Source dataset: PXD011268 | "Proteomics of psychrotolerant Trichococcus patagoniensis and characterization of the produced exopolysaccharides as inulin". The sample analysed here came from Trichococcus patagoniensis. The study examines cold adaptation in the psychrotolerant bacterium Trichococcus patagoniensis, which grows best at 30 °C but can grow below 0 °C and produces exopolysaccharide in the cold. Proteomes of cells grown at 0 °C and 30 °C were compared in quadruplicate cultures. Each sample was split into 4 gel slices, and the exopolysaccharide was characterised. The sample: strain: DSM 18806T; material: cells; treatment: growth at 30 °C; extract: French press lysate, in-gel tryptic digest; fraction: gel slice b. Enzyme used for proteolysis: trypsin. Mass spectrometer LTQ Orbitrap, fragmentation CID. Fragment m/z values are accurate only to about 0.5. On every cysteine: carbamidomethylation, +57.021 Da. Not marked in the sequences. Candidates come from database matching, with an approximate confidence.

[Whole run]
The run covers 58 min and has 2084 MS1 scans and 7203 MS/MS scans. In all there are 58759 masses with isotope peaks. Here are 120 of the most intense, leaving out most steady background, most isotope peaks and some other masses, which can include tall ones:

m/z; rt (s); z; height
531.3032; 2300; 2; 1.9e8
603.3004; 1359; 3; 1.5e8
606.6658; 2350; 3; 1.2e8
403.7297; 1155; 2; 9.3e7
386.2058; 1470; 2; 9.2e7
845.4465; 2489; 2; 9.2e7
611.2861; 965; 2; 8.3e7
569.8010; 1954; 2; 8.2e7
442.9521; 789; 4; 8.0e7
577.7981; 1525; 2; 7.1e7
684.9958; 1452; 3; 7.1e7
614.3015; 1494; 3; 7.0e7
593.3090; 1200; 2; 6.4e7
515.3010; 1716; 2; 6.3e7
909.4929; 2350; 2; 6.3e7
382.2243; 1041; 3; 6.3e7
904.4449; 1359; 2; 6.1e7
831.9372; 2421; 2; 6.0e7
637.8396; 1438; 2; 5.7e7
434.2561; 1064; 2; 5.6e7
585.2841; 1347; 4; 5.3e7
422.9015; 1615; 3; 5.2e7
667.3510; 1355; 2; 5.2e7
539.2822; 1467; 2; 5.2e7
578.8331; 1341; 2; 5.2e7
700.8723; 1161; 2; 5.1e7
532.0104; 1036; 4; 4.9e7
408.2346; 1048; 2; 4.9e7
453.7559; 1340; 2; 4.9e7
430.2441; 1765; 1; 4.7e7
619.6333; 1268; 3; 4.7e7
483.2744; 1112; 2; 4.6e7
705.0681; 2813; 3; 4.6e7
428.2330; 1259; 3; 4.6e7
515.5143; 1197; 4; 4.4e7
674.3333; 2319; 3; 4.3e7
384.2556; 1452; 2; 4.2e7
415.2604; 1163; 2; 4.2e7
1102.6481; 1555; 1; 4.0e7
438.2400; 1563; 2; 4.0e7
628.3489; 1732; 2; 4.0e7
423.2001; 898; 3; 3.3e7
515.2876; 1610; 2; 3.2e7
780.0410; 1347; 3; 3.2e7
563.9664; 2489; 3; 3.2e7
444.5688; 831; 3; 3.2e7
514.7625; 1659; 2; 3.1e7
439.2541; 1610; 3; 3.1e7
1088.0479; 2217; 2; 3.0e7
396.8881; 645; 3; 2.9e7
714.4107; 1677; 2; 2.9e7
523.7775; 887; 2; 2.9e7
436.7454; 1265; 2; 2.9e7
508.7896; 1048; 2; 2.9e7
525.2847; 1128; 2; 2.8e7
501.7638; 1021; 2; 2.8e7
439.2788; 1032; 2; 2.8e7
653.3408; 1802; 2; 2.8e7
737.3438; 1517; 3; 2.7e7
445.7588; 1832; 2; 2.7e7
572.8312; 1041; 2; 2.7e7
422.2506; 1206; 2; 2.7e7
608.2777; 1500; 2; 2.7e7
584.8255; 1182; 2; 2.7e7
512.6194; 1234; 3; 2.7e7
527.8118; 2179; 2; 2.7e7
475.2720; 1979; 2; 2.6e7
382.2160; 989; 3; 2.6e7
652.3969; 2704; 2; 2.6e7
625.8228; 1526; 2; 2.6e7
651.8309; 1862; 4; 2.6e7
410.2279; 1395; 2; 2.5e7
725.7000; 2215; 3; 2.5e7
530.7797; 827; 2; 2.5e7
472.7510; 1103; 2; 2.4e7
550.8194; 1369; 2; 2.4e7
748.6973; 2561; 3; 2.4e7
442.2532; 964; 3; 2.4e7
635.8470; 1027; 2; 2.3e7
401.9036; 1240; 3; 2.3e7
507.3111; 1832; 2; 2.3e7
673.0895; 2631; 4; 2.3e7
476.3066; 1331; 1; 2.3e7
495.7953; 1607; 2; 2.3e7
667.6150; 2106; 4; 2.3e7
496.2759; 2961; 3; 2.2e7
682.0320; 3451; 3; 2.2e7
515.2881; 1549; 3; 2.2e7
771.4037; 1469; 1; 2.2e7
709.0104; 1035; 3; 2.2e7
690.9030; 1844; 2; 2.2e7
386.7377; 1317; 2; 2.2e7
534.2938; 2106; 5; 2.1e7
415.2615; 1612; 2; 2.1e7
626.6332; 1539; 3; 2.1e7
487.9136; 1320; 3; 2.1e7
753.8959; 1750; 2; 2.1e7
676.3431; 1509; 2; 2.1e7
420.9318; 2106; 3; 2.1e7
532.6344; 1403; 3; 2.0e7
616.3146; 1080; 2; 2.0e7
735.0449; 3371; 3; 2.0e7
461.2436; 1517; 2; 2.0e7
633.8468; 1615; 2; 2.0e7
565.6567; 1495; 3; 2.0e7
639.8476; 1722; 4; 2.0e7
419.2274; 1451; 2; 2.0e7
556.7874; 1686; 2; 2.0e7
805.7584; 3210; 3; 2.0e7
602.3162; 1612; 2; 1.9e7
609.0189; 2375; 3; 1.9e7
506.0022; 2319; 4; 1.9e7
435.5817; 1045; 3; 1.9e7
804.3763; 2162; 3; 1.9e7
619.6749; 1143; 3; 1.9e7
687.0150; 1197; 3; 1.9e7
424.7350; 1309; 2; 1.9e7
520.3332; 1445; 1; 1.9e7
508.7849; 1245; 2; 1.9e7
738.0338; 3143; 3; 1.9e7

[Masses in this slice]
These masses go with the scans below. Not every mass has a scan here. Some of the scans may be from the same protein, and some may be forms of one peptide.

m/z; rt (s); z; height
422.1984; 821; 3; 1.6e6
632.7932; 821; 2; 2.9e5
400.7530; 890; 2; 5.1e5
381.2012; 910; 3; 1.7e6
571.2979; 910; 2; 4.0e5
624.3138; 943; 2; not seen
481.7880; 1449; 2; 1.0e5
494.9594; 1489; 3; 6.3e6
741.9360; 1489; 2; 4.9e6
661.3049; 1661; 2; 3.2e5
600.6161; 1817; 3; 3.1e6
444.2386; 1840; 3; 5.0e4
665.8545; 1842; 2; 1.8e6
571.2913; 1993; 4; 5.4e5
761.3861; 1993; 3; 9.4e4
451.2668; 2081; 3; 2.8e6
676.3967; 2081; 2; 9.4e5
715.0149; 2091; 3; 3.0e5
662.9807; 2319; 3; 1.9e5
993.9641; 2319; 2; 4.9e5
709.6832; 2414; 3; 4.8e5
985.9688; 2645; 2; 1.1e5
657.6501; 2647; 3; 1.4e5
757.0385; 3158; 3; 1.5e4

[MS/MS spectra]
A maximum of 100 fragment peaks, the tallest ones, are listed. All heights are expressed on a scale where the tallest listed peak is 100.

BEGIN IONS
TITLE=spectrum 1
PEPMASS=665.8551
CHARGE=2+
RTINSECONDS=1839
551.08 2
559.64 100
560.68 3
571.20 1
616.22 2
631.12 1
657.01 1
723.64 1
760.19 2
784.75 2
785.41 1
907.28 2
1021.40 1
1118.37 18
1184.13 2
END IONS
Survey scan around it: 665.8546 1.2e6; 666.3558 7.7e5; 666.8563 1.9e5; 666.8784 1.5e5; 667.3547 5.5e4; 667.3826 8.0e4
Candidate sequences:
  VLPNFEENLQK [0.99]
What each peak is:
559.64	y9 2+
571.20	b5
760.19	y6
1118.37	y9

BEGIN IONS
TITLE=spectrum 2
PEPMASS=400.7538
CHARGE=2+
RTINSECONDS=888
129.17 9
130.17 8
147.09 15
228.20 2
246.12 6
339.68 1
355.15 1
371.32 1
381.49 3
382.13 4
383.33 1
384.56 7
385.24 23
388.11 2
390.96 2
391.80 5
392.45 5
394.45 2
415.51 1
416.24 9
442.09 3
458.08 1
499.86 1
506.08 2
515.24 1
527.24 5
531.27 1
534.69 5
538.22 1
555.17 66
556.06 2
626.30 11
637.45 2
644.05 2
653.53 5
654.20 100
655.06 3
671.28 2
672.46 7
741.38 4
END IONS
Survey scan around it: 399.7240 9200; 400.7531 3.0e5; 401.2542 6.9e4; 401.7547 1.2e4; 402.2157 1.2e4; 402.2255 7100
Candidate sequences:
  RIDGIVK [0.99]
What each peak is:
129.17	a1 or y1-H2O
147.09	y1
228.20	y2-H2O
246.12	y2
385.24	b3
391.80	precursor-H2O 2+
416.24	y4
442.09	b4
527.24	a5
555.17	b5
556.06	b5 iso1
626.30	y6-H2O or a6
654.20	b6
655.06	b6 iso1

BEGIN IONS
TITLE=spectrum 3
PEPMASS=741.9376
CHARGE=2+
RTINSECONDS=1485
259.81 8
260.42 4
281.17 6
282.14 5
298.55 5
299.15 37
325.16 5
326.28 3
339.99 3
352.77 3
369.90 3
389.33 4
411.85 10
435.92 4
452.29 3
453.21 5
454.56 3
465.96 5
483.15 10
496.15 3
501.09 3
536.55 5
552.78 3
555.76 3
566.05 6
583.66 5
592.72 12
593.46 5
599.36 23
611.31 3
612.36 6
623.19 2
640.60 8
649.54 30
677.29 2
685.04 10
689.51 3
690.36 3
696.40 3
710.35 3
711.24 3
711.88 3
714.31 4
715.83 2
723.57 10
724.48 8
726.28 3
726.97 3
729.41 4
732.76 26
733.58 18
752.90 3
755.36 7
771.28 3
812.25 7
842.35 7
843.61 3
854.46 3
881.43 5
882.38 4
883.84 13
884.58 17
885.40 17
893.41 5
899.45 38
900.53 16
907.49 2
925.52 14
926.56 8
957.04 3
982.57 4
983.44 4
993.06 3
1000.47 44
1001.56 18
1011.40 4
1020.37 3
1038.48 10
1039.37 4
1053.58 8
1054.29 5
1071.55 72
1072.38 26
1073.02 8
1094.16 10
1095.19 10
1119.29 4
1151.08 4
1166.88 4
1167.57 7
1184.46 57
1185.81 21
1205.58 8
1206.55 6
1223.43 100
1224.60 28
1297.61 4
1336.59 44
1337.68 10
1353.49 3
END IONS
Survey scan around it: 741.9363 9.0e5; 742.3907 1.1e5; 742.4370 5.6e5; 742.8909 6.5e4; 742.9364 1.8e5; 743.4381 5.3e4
Candidate sequences:
  NAIIATGSRPIEIK [0.99]
What each peak is:
281.17	b3-H2O
299.15	b3
389.33	y3
483.15	b5
592.72	y11 2+
599.36	y5
623.19	b7-H2O
649.54	y12 2+
685.04	y13 2+
710.35	b8-H2O
711.24	b8-NH3
732.76	precursor-H2O 2+
755.36	y6
842.35	y7
881.43	y8-H2O
884.58	b9
899.45	y8
900.53	y8 iso1
1000.47	y9
1001.56	y9 iso1
1053.58	y10-H2O
1071.55	y10
1072.38	y10 iso1
1167.57	y11-NH3
1184.46	y11
1205.58	b12-H2O
1223.43	b12
1224.60	b12 iso1
1297.61	y12
1336.59	b13
1337.68	b13 iso1

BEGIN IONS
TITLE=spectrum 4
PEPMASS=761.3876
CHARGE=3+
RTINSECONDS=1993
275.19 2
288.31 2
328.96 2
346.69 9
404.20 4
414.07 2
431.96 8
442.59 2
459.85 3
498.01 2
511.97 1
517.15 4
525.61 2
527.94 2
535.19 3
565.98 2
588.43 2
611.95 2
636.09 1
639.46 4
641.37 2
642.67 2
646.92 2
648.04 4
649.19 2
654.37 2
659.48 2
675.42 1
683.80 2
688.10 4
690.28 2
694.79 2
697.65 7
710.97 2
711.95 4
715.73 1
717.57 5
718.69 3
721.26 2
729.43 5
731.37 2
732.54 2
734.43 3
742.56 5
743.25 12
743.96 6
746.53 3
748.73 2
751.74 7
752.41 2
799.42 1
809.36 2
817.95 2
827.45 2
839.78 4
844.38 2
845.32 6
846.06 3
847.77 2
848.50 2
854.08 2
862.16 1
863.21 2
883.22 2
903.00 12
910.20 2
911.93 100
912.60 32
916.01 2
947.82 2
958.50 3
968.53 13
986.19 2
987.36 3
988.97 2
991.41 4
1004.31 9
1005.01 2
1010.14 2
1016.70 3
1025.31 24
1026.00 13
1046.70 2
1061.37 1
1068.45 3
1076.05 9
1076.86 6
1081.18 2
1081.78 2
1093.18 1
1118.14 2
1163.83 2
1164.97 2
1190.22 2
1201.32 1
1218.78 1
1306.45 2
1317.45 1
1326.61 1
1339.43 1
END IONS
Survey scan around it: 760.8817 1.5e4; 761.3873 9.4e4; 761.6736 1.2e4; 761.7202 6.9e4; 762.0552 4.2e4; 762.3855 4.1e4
Candidate sequences:
  MTNIPQYKVDESLDMIEKK [0.99]
What each peak is:
346.69	b3
404.20	y3
517.15	y4
817.95	b14 2+
863.21	y14 2+
903.00	y15-H2O 2+
911.93	y15 2+
968.53	y16 2+
1004.31	b17 2+
1025.31	y17 2+
1068.45	b18 2+
1076.05	y18 2+
1306.45	y11

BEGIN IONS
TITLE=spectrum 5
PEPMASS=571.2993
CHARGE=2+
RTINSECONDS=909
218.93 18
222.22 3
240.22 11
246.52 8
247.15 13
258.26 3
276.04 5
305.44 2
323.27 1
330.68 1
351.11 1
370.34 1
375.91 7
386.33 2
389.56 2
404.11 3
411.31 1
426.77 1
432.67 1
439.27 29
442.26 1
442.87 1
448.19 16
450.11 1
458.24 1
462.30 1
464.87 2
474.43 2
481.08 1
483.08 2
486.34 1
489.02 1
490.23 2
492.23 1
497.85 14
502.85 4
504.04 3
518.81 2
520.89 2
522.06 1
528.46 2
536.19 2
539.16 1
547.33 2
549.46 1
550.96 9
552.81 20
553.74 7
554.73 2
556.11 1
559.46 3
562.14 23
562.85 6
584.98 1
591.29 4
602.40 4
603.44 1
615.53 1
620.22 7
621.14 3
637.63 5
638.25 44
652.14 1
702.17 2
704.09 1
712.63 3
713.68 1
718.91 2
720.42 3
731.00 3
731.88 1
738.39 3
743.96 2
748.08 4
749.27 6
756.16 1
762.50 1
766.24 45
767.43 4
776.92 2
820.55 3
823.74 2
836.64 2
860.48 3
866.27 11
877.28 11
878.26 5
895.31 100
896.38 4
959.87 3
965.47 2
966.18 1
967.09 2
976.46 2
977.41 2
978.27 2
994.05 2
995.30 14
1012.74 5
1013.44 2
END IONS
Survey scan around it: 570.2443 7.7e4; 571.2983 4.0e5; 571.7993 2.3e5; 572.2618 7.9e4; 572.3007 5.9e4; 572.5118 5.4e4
Candidate sequences:
  FVEKSFQEK [0.99]
What each peak is:
218.93	a2
247.15	b2
276.04	y2
375.91	b3
404.11	y3
439.27	y7-H2O 2+
448.19	y7 2+
497.85	y8 2+
550.96	y4
562.14	precursor-H2O 2+
591.29	b5
620.22	y5-H2O
638.25	y5
749.27	y6-NH3
766.24	y6
767.43	y6 iso1
866.27	b7
877.28	y7-H2O
895.31	y7
896.38	y7 iso1
995.30	b8

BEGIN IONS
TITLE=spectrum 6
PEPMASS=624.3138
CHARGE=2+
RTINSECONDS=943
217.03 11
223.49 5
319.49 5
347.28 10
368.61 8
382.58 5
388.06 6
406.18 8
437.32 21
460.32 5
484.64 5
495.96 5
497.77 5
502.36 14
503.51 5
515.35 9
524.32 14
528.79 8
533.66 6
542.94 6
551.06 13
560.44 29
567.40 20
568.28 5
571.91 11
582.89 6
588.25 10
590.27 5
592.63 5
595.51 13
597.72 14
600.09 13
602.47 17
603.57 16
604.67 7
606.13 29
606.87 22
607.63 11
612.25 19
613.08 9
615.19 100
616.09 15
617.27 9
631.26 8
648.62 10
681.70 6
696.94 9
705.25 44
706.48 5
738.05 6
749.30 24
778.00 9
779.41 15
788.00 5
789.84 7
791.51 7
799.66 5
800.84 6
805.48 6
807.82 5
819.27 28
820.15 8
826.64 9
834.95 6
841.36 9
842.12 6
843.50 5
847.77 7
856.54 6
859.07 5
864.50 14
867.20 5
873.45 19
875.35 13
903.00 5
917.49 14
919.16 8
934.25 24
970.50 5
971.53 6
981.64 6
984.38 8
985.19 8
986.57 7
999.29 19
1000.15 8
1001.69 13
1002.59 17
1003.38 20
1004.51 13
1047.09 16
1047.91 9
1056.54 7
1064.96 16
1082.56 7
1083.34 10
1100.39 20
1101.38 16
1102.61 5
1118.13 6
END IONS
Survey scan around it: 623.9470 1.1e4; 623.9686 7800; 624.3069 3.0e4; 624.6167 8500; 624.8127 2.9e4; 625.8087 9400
Candidate sequences:
  EAIDNGDSVTVK [0.99]
What each peak is:
347.28	y3
524.32	y10 2+
600.09	b6
615.19	precursor-H2O 2+
631.26	y6-NH3
705.25	y7
819.27	y8
820.15	y8 iso1
934.25	y9
984.38	b10-H2O
1083.34	b11-H2O
1100.39	y11-H2O

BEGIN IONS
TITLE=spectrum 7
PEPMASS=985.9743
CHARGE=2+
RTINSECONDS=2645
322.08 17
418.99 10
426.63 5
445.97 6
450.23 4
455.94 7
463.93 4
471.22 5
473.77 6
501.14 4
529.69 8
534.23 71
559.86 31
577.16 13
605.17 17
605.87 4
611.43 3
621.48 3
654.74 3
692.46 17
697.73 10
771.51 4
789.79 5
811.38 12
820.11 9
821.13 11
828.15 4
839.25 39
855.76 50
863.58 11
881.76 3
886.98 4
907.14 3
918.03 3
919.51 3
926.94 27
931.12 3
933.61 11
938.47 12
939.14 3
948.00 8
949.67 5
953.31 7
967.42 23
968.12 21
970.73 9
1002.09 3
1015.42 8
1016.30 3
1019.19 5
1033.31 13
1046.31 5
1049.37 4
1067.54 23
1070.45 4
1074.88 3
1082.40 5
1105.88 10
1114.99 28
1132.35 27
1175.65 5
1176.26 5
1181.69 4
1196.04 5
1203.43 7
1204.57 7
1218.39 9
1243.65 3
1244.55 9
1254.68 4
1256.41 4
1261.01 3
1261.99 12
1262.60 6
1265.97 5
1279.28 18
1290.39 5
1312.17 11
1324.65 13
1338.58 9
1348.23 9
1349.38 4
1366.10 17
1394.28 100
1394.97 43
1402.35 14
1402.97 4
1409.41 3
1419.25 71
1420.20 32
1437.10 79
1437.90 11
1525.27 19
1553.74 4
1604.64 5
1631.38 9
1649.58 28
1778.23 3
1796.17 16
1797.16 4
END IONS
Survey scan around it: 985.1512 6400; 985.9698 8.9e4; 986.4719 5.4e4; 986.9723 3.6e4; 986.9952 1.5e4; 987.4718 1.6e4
Candidate sequences:
  FIANMPTEEVFSAPDFR [0.99]
What each peak is:
322.08	y2
418.99	y3-H2O
445.97	b4
534.23	y4 or y9 2+
577.16	b5
605.17	y5
697.73	y12 2+
811.38	y14-H2O 2+
820.11	y14 2+
821.13	y7-H2O
839.25	y7
855.76	y15 2+
938.47	y8
1015.42	b9-H2O
1033.31	b9
1049.37	y9-H2O
1067.54	y9
1132.35	b10
1279.28	b11
1338.58	a12
1394.28	y12
1649.58	b15

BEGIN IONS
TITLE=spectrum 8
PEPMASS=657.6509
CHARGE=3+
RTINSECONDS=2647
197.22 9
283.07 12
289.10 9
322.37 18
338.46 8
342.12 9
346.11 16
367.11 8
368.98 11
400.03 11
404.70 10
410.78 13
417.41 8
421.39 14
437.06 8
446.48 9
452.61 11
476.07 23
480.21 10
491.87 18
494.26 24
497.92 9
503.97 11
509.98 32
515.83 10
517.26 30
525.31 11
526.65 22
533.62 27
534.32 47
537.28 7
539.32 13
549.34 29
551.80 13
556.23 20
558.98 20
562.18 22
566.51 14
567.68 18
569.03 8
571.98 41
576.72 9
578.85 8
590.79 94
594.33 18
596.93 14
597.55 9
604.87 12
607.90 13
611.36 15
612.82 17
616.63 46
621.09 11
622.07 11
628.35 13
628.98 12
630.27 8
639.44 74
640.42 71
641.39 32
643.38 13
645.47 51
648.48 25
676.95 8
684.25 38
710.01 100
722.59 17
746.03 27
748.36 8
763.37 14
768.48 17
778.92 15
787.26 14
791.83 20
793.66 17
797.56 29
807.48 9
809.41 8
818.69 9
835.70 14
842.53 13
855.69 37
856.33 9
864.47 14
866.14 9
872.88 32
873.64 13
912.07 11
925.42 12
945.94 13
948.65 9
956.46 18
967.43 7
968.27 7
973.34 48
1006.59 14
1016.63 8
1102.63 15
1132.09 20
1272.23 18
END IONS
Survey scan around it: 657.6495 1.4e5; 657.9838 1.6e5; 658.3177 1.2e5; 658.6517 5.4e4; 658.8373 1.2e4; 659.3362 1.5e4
Candidate sequences:
  FIANMPTEEVFSAPDFR [0.90]
What each peak is:
322.37	y2
437.06	y3
517.26	b9 2+ or y4-NH3
534.32	y4 or y9 2+
684.25	b12 2+
763.37	y13 2+
855.69	y15 2+

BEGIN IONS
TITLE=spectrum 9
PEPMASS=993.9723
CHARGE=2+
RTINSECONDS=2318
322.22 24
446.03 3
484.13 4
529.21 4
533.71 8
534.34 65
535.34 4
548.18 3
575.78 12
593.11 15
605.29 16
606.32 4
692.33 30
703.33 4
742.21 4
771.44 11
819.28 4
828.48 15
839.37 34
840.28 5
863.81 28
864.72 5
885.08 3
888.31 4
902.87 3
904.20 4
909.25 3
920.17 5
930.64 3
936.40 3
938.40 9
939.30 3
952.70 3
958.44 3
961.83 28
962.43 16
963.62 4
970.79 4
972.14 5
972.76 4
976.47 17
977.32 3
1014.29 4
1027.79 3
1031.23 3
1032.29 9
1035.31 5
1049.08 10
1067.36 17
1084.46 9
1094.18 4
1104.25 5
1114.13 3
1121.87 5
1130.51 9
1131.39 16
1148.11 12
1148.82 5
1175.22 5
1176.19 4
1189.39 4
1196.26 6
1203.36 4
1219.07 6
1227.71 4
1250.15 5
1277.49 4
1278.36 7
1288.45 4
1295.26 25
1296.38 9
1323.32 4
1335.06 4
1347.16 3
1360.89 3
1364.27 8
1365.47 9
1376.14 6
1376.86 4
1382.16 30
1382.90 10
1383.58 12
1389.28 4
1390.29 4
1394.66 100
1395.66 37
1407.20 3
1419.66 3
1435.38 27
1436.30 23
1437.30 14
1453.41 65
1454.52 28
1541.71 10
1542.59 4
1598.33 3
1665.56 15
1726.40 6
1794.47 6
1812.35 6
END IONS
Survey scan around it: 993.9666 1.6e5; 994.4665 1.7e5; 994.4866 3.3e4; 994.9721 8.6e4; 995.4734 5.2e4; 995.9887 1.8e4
Against scan 7, this peptide measures about 16.00 Da heavier. The peaks in common include scan 7's b4, y2, y5, y7, y8, y9 and y12. Moved by the same mass, divided by the ion's charge: that scan's b5 to 593.11, b15 to 1665.56, y14 2+ to 828.48, y15 2+ to 863.81.
Candidate sequences:
  FIANM[+15.9949]PTEEVFSAPDFR [0.99]
What each peak is:
322.22	y2
446.03	b4
534.34	y4 or y9 2+
593.11	b5
605.29	y5
606.32	y5 iso1
692.33	y6
771.44	y13 2+
828.48	y14 2+
839.37	y7
840.28	y7 iso1
863.81	y15 2+
938.40	y8
939.30	y8 iso1
1031.23	b9-H2O
1032.29	b9-NH3
1067.36	y9
1130.51	b10-H2O
1131.39	b10-NH3
1277.49	b11-H2O
1278.36	b11-NH3
1365.47	b12-NH3
1394.66	y12
1395.66	y12 iso1
1435.38	b13-H2O
1436.30	b13-H2O iso1
1453.41	b13
1454.52	b13 iso1
1541.71	y13
1542.59	y13 iso1
1665.56	b15

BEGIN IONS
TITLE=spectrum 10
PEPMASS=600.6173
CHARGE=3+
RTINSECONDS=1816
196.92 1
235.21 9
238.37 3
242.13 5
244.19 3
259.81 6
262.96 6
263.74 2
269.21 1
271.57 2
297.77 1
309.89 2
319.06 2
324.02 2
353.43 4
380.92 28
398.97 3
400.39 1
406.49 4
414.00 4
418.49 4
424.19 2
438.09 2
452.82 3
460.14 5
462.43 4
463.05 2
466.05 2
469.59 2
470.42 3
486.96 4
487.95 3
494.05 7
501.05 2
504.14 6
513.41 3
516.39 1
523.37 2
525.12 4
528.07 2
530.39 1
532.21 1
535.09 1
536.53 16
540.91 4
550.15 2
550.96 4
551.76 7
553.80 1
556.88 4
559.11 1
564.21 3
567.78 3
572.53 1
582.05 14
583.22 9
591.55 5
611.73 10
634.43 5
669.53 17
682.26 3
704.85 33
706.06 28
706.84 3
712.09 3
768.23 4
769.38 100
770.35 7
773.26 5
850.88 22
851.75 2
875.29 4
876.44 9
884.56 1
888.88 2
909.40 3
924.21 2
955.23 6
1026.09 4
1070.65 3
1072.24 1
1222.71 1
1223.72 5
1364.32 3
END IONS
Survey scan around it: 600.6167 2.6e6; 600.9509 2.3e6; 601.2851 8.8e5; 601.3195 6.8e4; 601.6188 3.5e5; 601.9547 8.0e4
Candidate sequences:
  VYEADPVAAWDAHEAR [0.99]
What each peak is:
235.21	a2
262.96	b2
463.05	b4
494.05	y4-H2O
551.76	b10 2+
611.73	y11 2+
669.53	y12 2+
704.85	y13 2+
769.38	y14 2+
850.88	y15 2+
955.23	y8

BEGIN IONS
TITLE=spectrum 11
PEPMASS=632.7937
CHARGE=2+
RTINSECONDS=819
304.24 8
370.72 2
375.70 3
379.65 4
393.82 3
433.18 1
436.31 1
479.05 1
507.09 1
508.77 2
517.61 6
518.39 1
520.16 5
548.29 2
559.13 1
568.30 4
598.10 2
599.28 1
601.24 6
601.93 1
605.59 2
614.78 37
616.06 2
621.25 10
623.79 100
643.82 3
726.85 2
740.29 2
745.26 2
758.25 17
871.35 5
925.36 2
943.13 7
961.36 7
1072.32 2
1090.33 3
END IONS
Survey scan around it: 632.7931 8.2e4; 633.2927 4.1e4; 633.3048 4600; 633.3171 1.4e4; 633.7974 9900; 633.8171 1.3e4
Candidate sequences:
  ETYLHTSEER [0.99]
What each peak is:
304.24	y2
379.65	y6 2+
517.61	y8 2+
520.16	y4
568.30	y9 2+
621.25	y5
623.79	precursor-H2O 2+
740.29	y6-H2O
745.26	b6
758.25	y6
871.35	y7
961.36	b8
1072.32	b9-H2O
1090.33	b9

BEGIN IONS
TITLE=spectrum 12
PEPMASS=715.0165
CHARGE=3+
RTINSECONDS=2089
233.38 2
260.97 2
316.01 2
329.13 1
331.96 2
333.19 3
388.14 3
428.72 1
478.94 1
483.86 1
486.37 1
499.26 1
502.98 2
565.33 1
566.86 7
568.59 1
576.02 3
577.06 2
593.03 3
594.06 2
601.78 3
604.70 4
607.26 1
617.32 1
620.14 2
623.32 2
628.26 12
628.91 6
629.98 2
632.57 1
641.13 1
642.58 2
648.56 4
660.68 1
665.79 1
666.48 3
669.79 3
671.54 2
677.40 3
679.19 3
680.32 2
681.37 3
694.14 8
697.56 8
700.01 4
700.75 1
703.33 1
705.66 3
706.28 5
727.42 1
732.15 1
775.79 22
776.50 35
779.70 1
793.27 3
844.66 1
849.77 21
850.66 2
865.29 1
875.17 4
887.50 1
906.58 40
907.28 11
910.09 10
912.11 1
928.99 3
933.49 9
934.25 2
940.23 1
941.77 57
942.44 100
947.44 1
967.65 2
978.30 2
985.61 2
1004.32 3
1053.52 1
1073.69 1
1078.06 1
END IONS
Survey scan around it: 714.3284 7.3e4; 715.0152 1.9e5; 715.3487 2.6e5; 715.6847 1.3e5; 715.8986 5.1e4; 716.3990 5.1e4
Candidate sequences:
  FIANM[+15.9949]PTEEVFSAPDFRR [0.90]
What each peak is:
260.97	b2
628.26	y16 3+
648.56	b11 2+
775.79	y13 2+ or b14 2+
849.77	y14 2+
906.58	y15 2+
907.28	b16 2+
942.44	y16 2+

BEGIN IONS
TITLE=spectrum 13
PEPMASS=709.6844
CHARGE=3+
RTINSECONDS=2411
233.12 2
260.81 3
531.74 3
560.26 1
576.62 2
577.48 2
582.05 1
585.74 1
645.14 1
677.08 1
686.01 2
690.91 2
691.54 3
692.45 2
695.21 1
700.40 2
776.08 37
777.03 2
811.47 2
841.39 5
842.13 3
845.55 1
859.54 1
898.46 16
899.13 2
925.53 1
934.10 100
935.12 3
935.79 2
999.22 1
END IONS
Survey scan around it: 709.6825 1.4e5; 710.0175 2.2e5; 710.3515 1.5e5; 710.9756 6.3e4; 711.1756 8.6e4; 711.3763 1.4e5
Compared with scan 12, this peptide measures about 16.00 Da lighter. Shifted by that mass, divided by the ion's charge: scan 12's y14 2+ to 841.39, y15 2+ to 898.46, y16 2+ to 934.10.
Candidate sequences:
  FIANMPTEEVFSAPDFRR [0.90]
What each peak is:
577.48	b5
776.08	y13 2+
841.39	y14 2+
898.46	y15 2+
934.10	y16 2+

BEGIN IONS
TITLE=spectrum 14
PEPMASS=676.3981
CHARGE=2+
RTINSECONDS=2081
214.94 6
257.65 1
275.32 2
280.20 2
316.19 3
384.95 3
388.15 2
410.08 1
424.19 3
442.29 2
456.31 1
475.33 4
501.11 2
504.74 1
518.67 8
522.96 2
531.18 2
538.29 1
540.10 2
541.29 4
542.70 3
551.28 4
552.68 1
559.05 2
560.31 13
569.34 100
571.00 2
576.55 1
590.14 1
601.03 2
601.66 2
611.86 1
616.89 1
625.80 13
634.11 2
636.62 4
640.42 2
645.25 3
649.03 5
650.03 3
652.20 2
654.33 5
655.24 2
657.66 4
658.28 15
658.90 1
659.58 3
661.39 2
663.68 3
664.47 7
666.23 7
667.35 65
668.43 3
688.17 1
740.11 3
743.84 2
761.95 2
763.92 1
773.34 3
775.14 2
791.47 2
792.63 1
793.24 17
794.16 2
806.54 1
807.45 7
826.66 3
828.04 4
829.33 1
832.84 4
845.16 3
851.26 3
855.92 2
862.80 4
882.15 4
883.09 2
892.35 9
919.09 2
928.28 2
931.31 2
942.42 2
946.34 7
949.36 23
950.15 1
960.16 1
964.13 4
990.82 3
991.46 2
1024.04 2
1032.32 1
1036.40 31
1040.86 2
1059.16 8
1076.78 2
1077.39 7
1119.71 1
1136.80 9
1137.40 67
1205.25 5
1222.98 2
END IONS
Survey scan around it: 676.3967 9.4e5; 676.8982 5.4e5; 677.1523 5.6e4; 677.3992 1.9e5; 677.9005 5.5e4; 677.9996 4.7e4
Candidate sequences:
  TLTSGVEYLLKK [0.99]
What each peak is:
214.94	b2
384.95	b4-H2O
518.67	y9 2+
560.31	y10-H2O 2+
569.34	y10 2+
625.80	y11 2+
667.35	precursor-H2O 2+
793.24	y6
794.16	y6 iso1
851.26	b8
892.35	y7
946.34	b9-H2O
949.36	y8
1036.40	y9
1077.39	b10
1137.40	y10

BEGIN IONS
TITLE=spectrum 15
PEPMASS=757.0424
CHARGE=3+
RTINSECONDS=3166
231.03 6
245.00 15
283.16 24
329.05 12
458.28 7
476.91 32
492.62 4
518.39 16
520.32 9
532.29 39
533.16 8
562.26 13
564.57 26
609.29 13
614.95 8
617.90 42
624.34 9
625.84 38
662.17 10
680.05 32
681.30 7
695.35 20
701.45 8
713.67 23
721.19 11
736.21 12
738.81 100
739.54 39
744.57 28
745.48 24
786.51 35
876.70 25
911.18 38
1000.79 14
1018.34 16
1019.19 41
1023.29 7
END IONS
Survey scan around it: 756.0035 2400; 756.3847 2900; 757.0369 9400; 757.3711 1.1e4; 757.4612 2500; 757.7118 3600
Candidate sequences: no peptide assigned

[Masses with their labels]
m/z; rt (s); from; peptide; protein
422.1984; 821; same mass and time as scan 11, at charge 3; ETYLHTSEER; PepS aminopeptidase (A0A2T5IK37)
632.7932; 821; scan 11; ETYLHTSEER; PepS aminopeptidase (A0A2T5IK37)
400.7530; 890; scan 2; RIDGIVK; PepS aminopeptidase (A0A2T5IK37)
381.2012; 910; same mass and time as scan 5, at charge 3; FVEKSFQEK; Dihydrolipoyl dehydrogenase (A0A2T5IRC5)
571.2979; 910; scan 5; FVEKSFQEK; Dihydrolipoyl dehydrogenase (A0A2T5IRC5)
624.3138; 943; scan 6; EAIDNGDSVTVK; Dihydrolipoyl dehydrogenase (A0A2T5IRC5)
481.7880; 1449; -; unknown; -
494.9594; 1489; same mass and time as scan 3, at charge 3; NAIIATGSRPIEIK; Dihydrolipoyl dehydrogenase (A0A2T5IRC5)
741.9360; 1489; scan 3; NAIIATGSRPIEIK; Dihydrolipoyl dehydrogenase (A0A2T5IRC5)
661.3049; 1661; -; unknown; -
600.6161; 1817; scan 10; VYEADPVAAWDAHEAR; PepS aminopeptidase (A0A2T5IK37)
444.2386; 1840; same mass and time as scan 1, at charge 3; VLPNFEENLQK; PepS aminopeptidase (A0A2T5IK37)
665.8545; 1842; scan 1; VLPNFEENLQK; PepS aminopeptidase (A0A2T5IK37)
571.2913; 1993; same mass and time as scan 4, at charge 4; MTNIPQYKVDESLDMIEKK; PepS aminopeptidase (A0A2T5IK37)
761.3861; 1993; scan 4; MTNIPQYKVDESLDMIEKK; PepS aminopeptidase (A0A2T5IK37)
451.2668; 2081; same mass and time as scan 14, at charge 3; TLTSGVEYLLKK; Dihydrolipoyl dehydrogenase (A0A2T5IRC5)
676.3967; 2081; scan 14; TLTSGVEYLLKK; Dihydrolipoyl dehydrogenase (A0A2T5IRC5)
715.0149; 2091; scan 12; FIANM[+15.9949]PTEEVFSAPDFRR; PepS aminopeptidase (A0A2T5IK37)
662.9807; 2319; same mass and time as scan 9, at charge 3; FIANM[+15.9949]PTEEVFSAPDFR; PepS aminopeptidase (A0A2T5IK37)
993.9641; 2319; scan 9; FIANM[+15.9949]PTEEVFSAPDFR; PepS aminopeptidase (A0A2T5IK37)
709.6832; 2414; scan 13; FIANMPTEEVFSAPDFRR; PepS aminopeptidase (A0A2T5IK37)
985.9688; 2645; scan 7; FIANMPTEEVFSAPDFR; PepS aminopeptidase (A0A2T5IK37)
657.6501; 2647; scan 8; FIANMPTEEVFSAPDFR; PepS aminopeptidase (A0A2T5IK37)
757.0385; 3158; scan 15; unknown; -

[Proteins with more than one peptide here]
- Scans 1, 2, 4, 7, 8, 9, 10, 11, 12 and 13: 7 peptides of PepS aminopeptidase (C8U37_11095, A0A2T5IK37). These scans cover residues 2-12, 69-97, 182-197 and 246-269 of its 414 residues.
- Scans 3, 5, 6 and 14: 4 peptides of Dihydrolipoyl dehydrogenase (C8U37_101220, A0A2T5IRC5). These scans cover residues 99-110, 143-156, 223-231 and 243-254 of its 468 residues.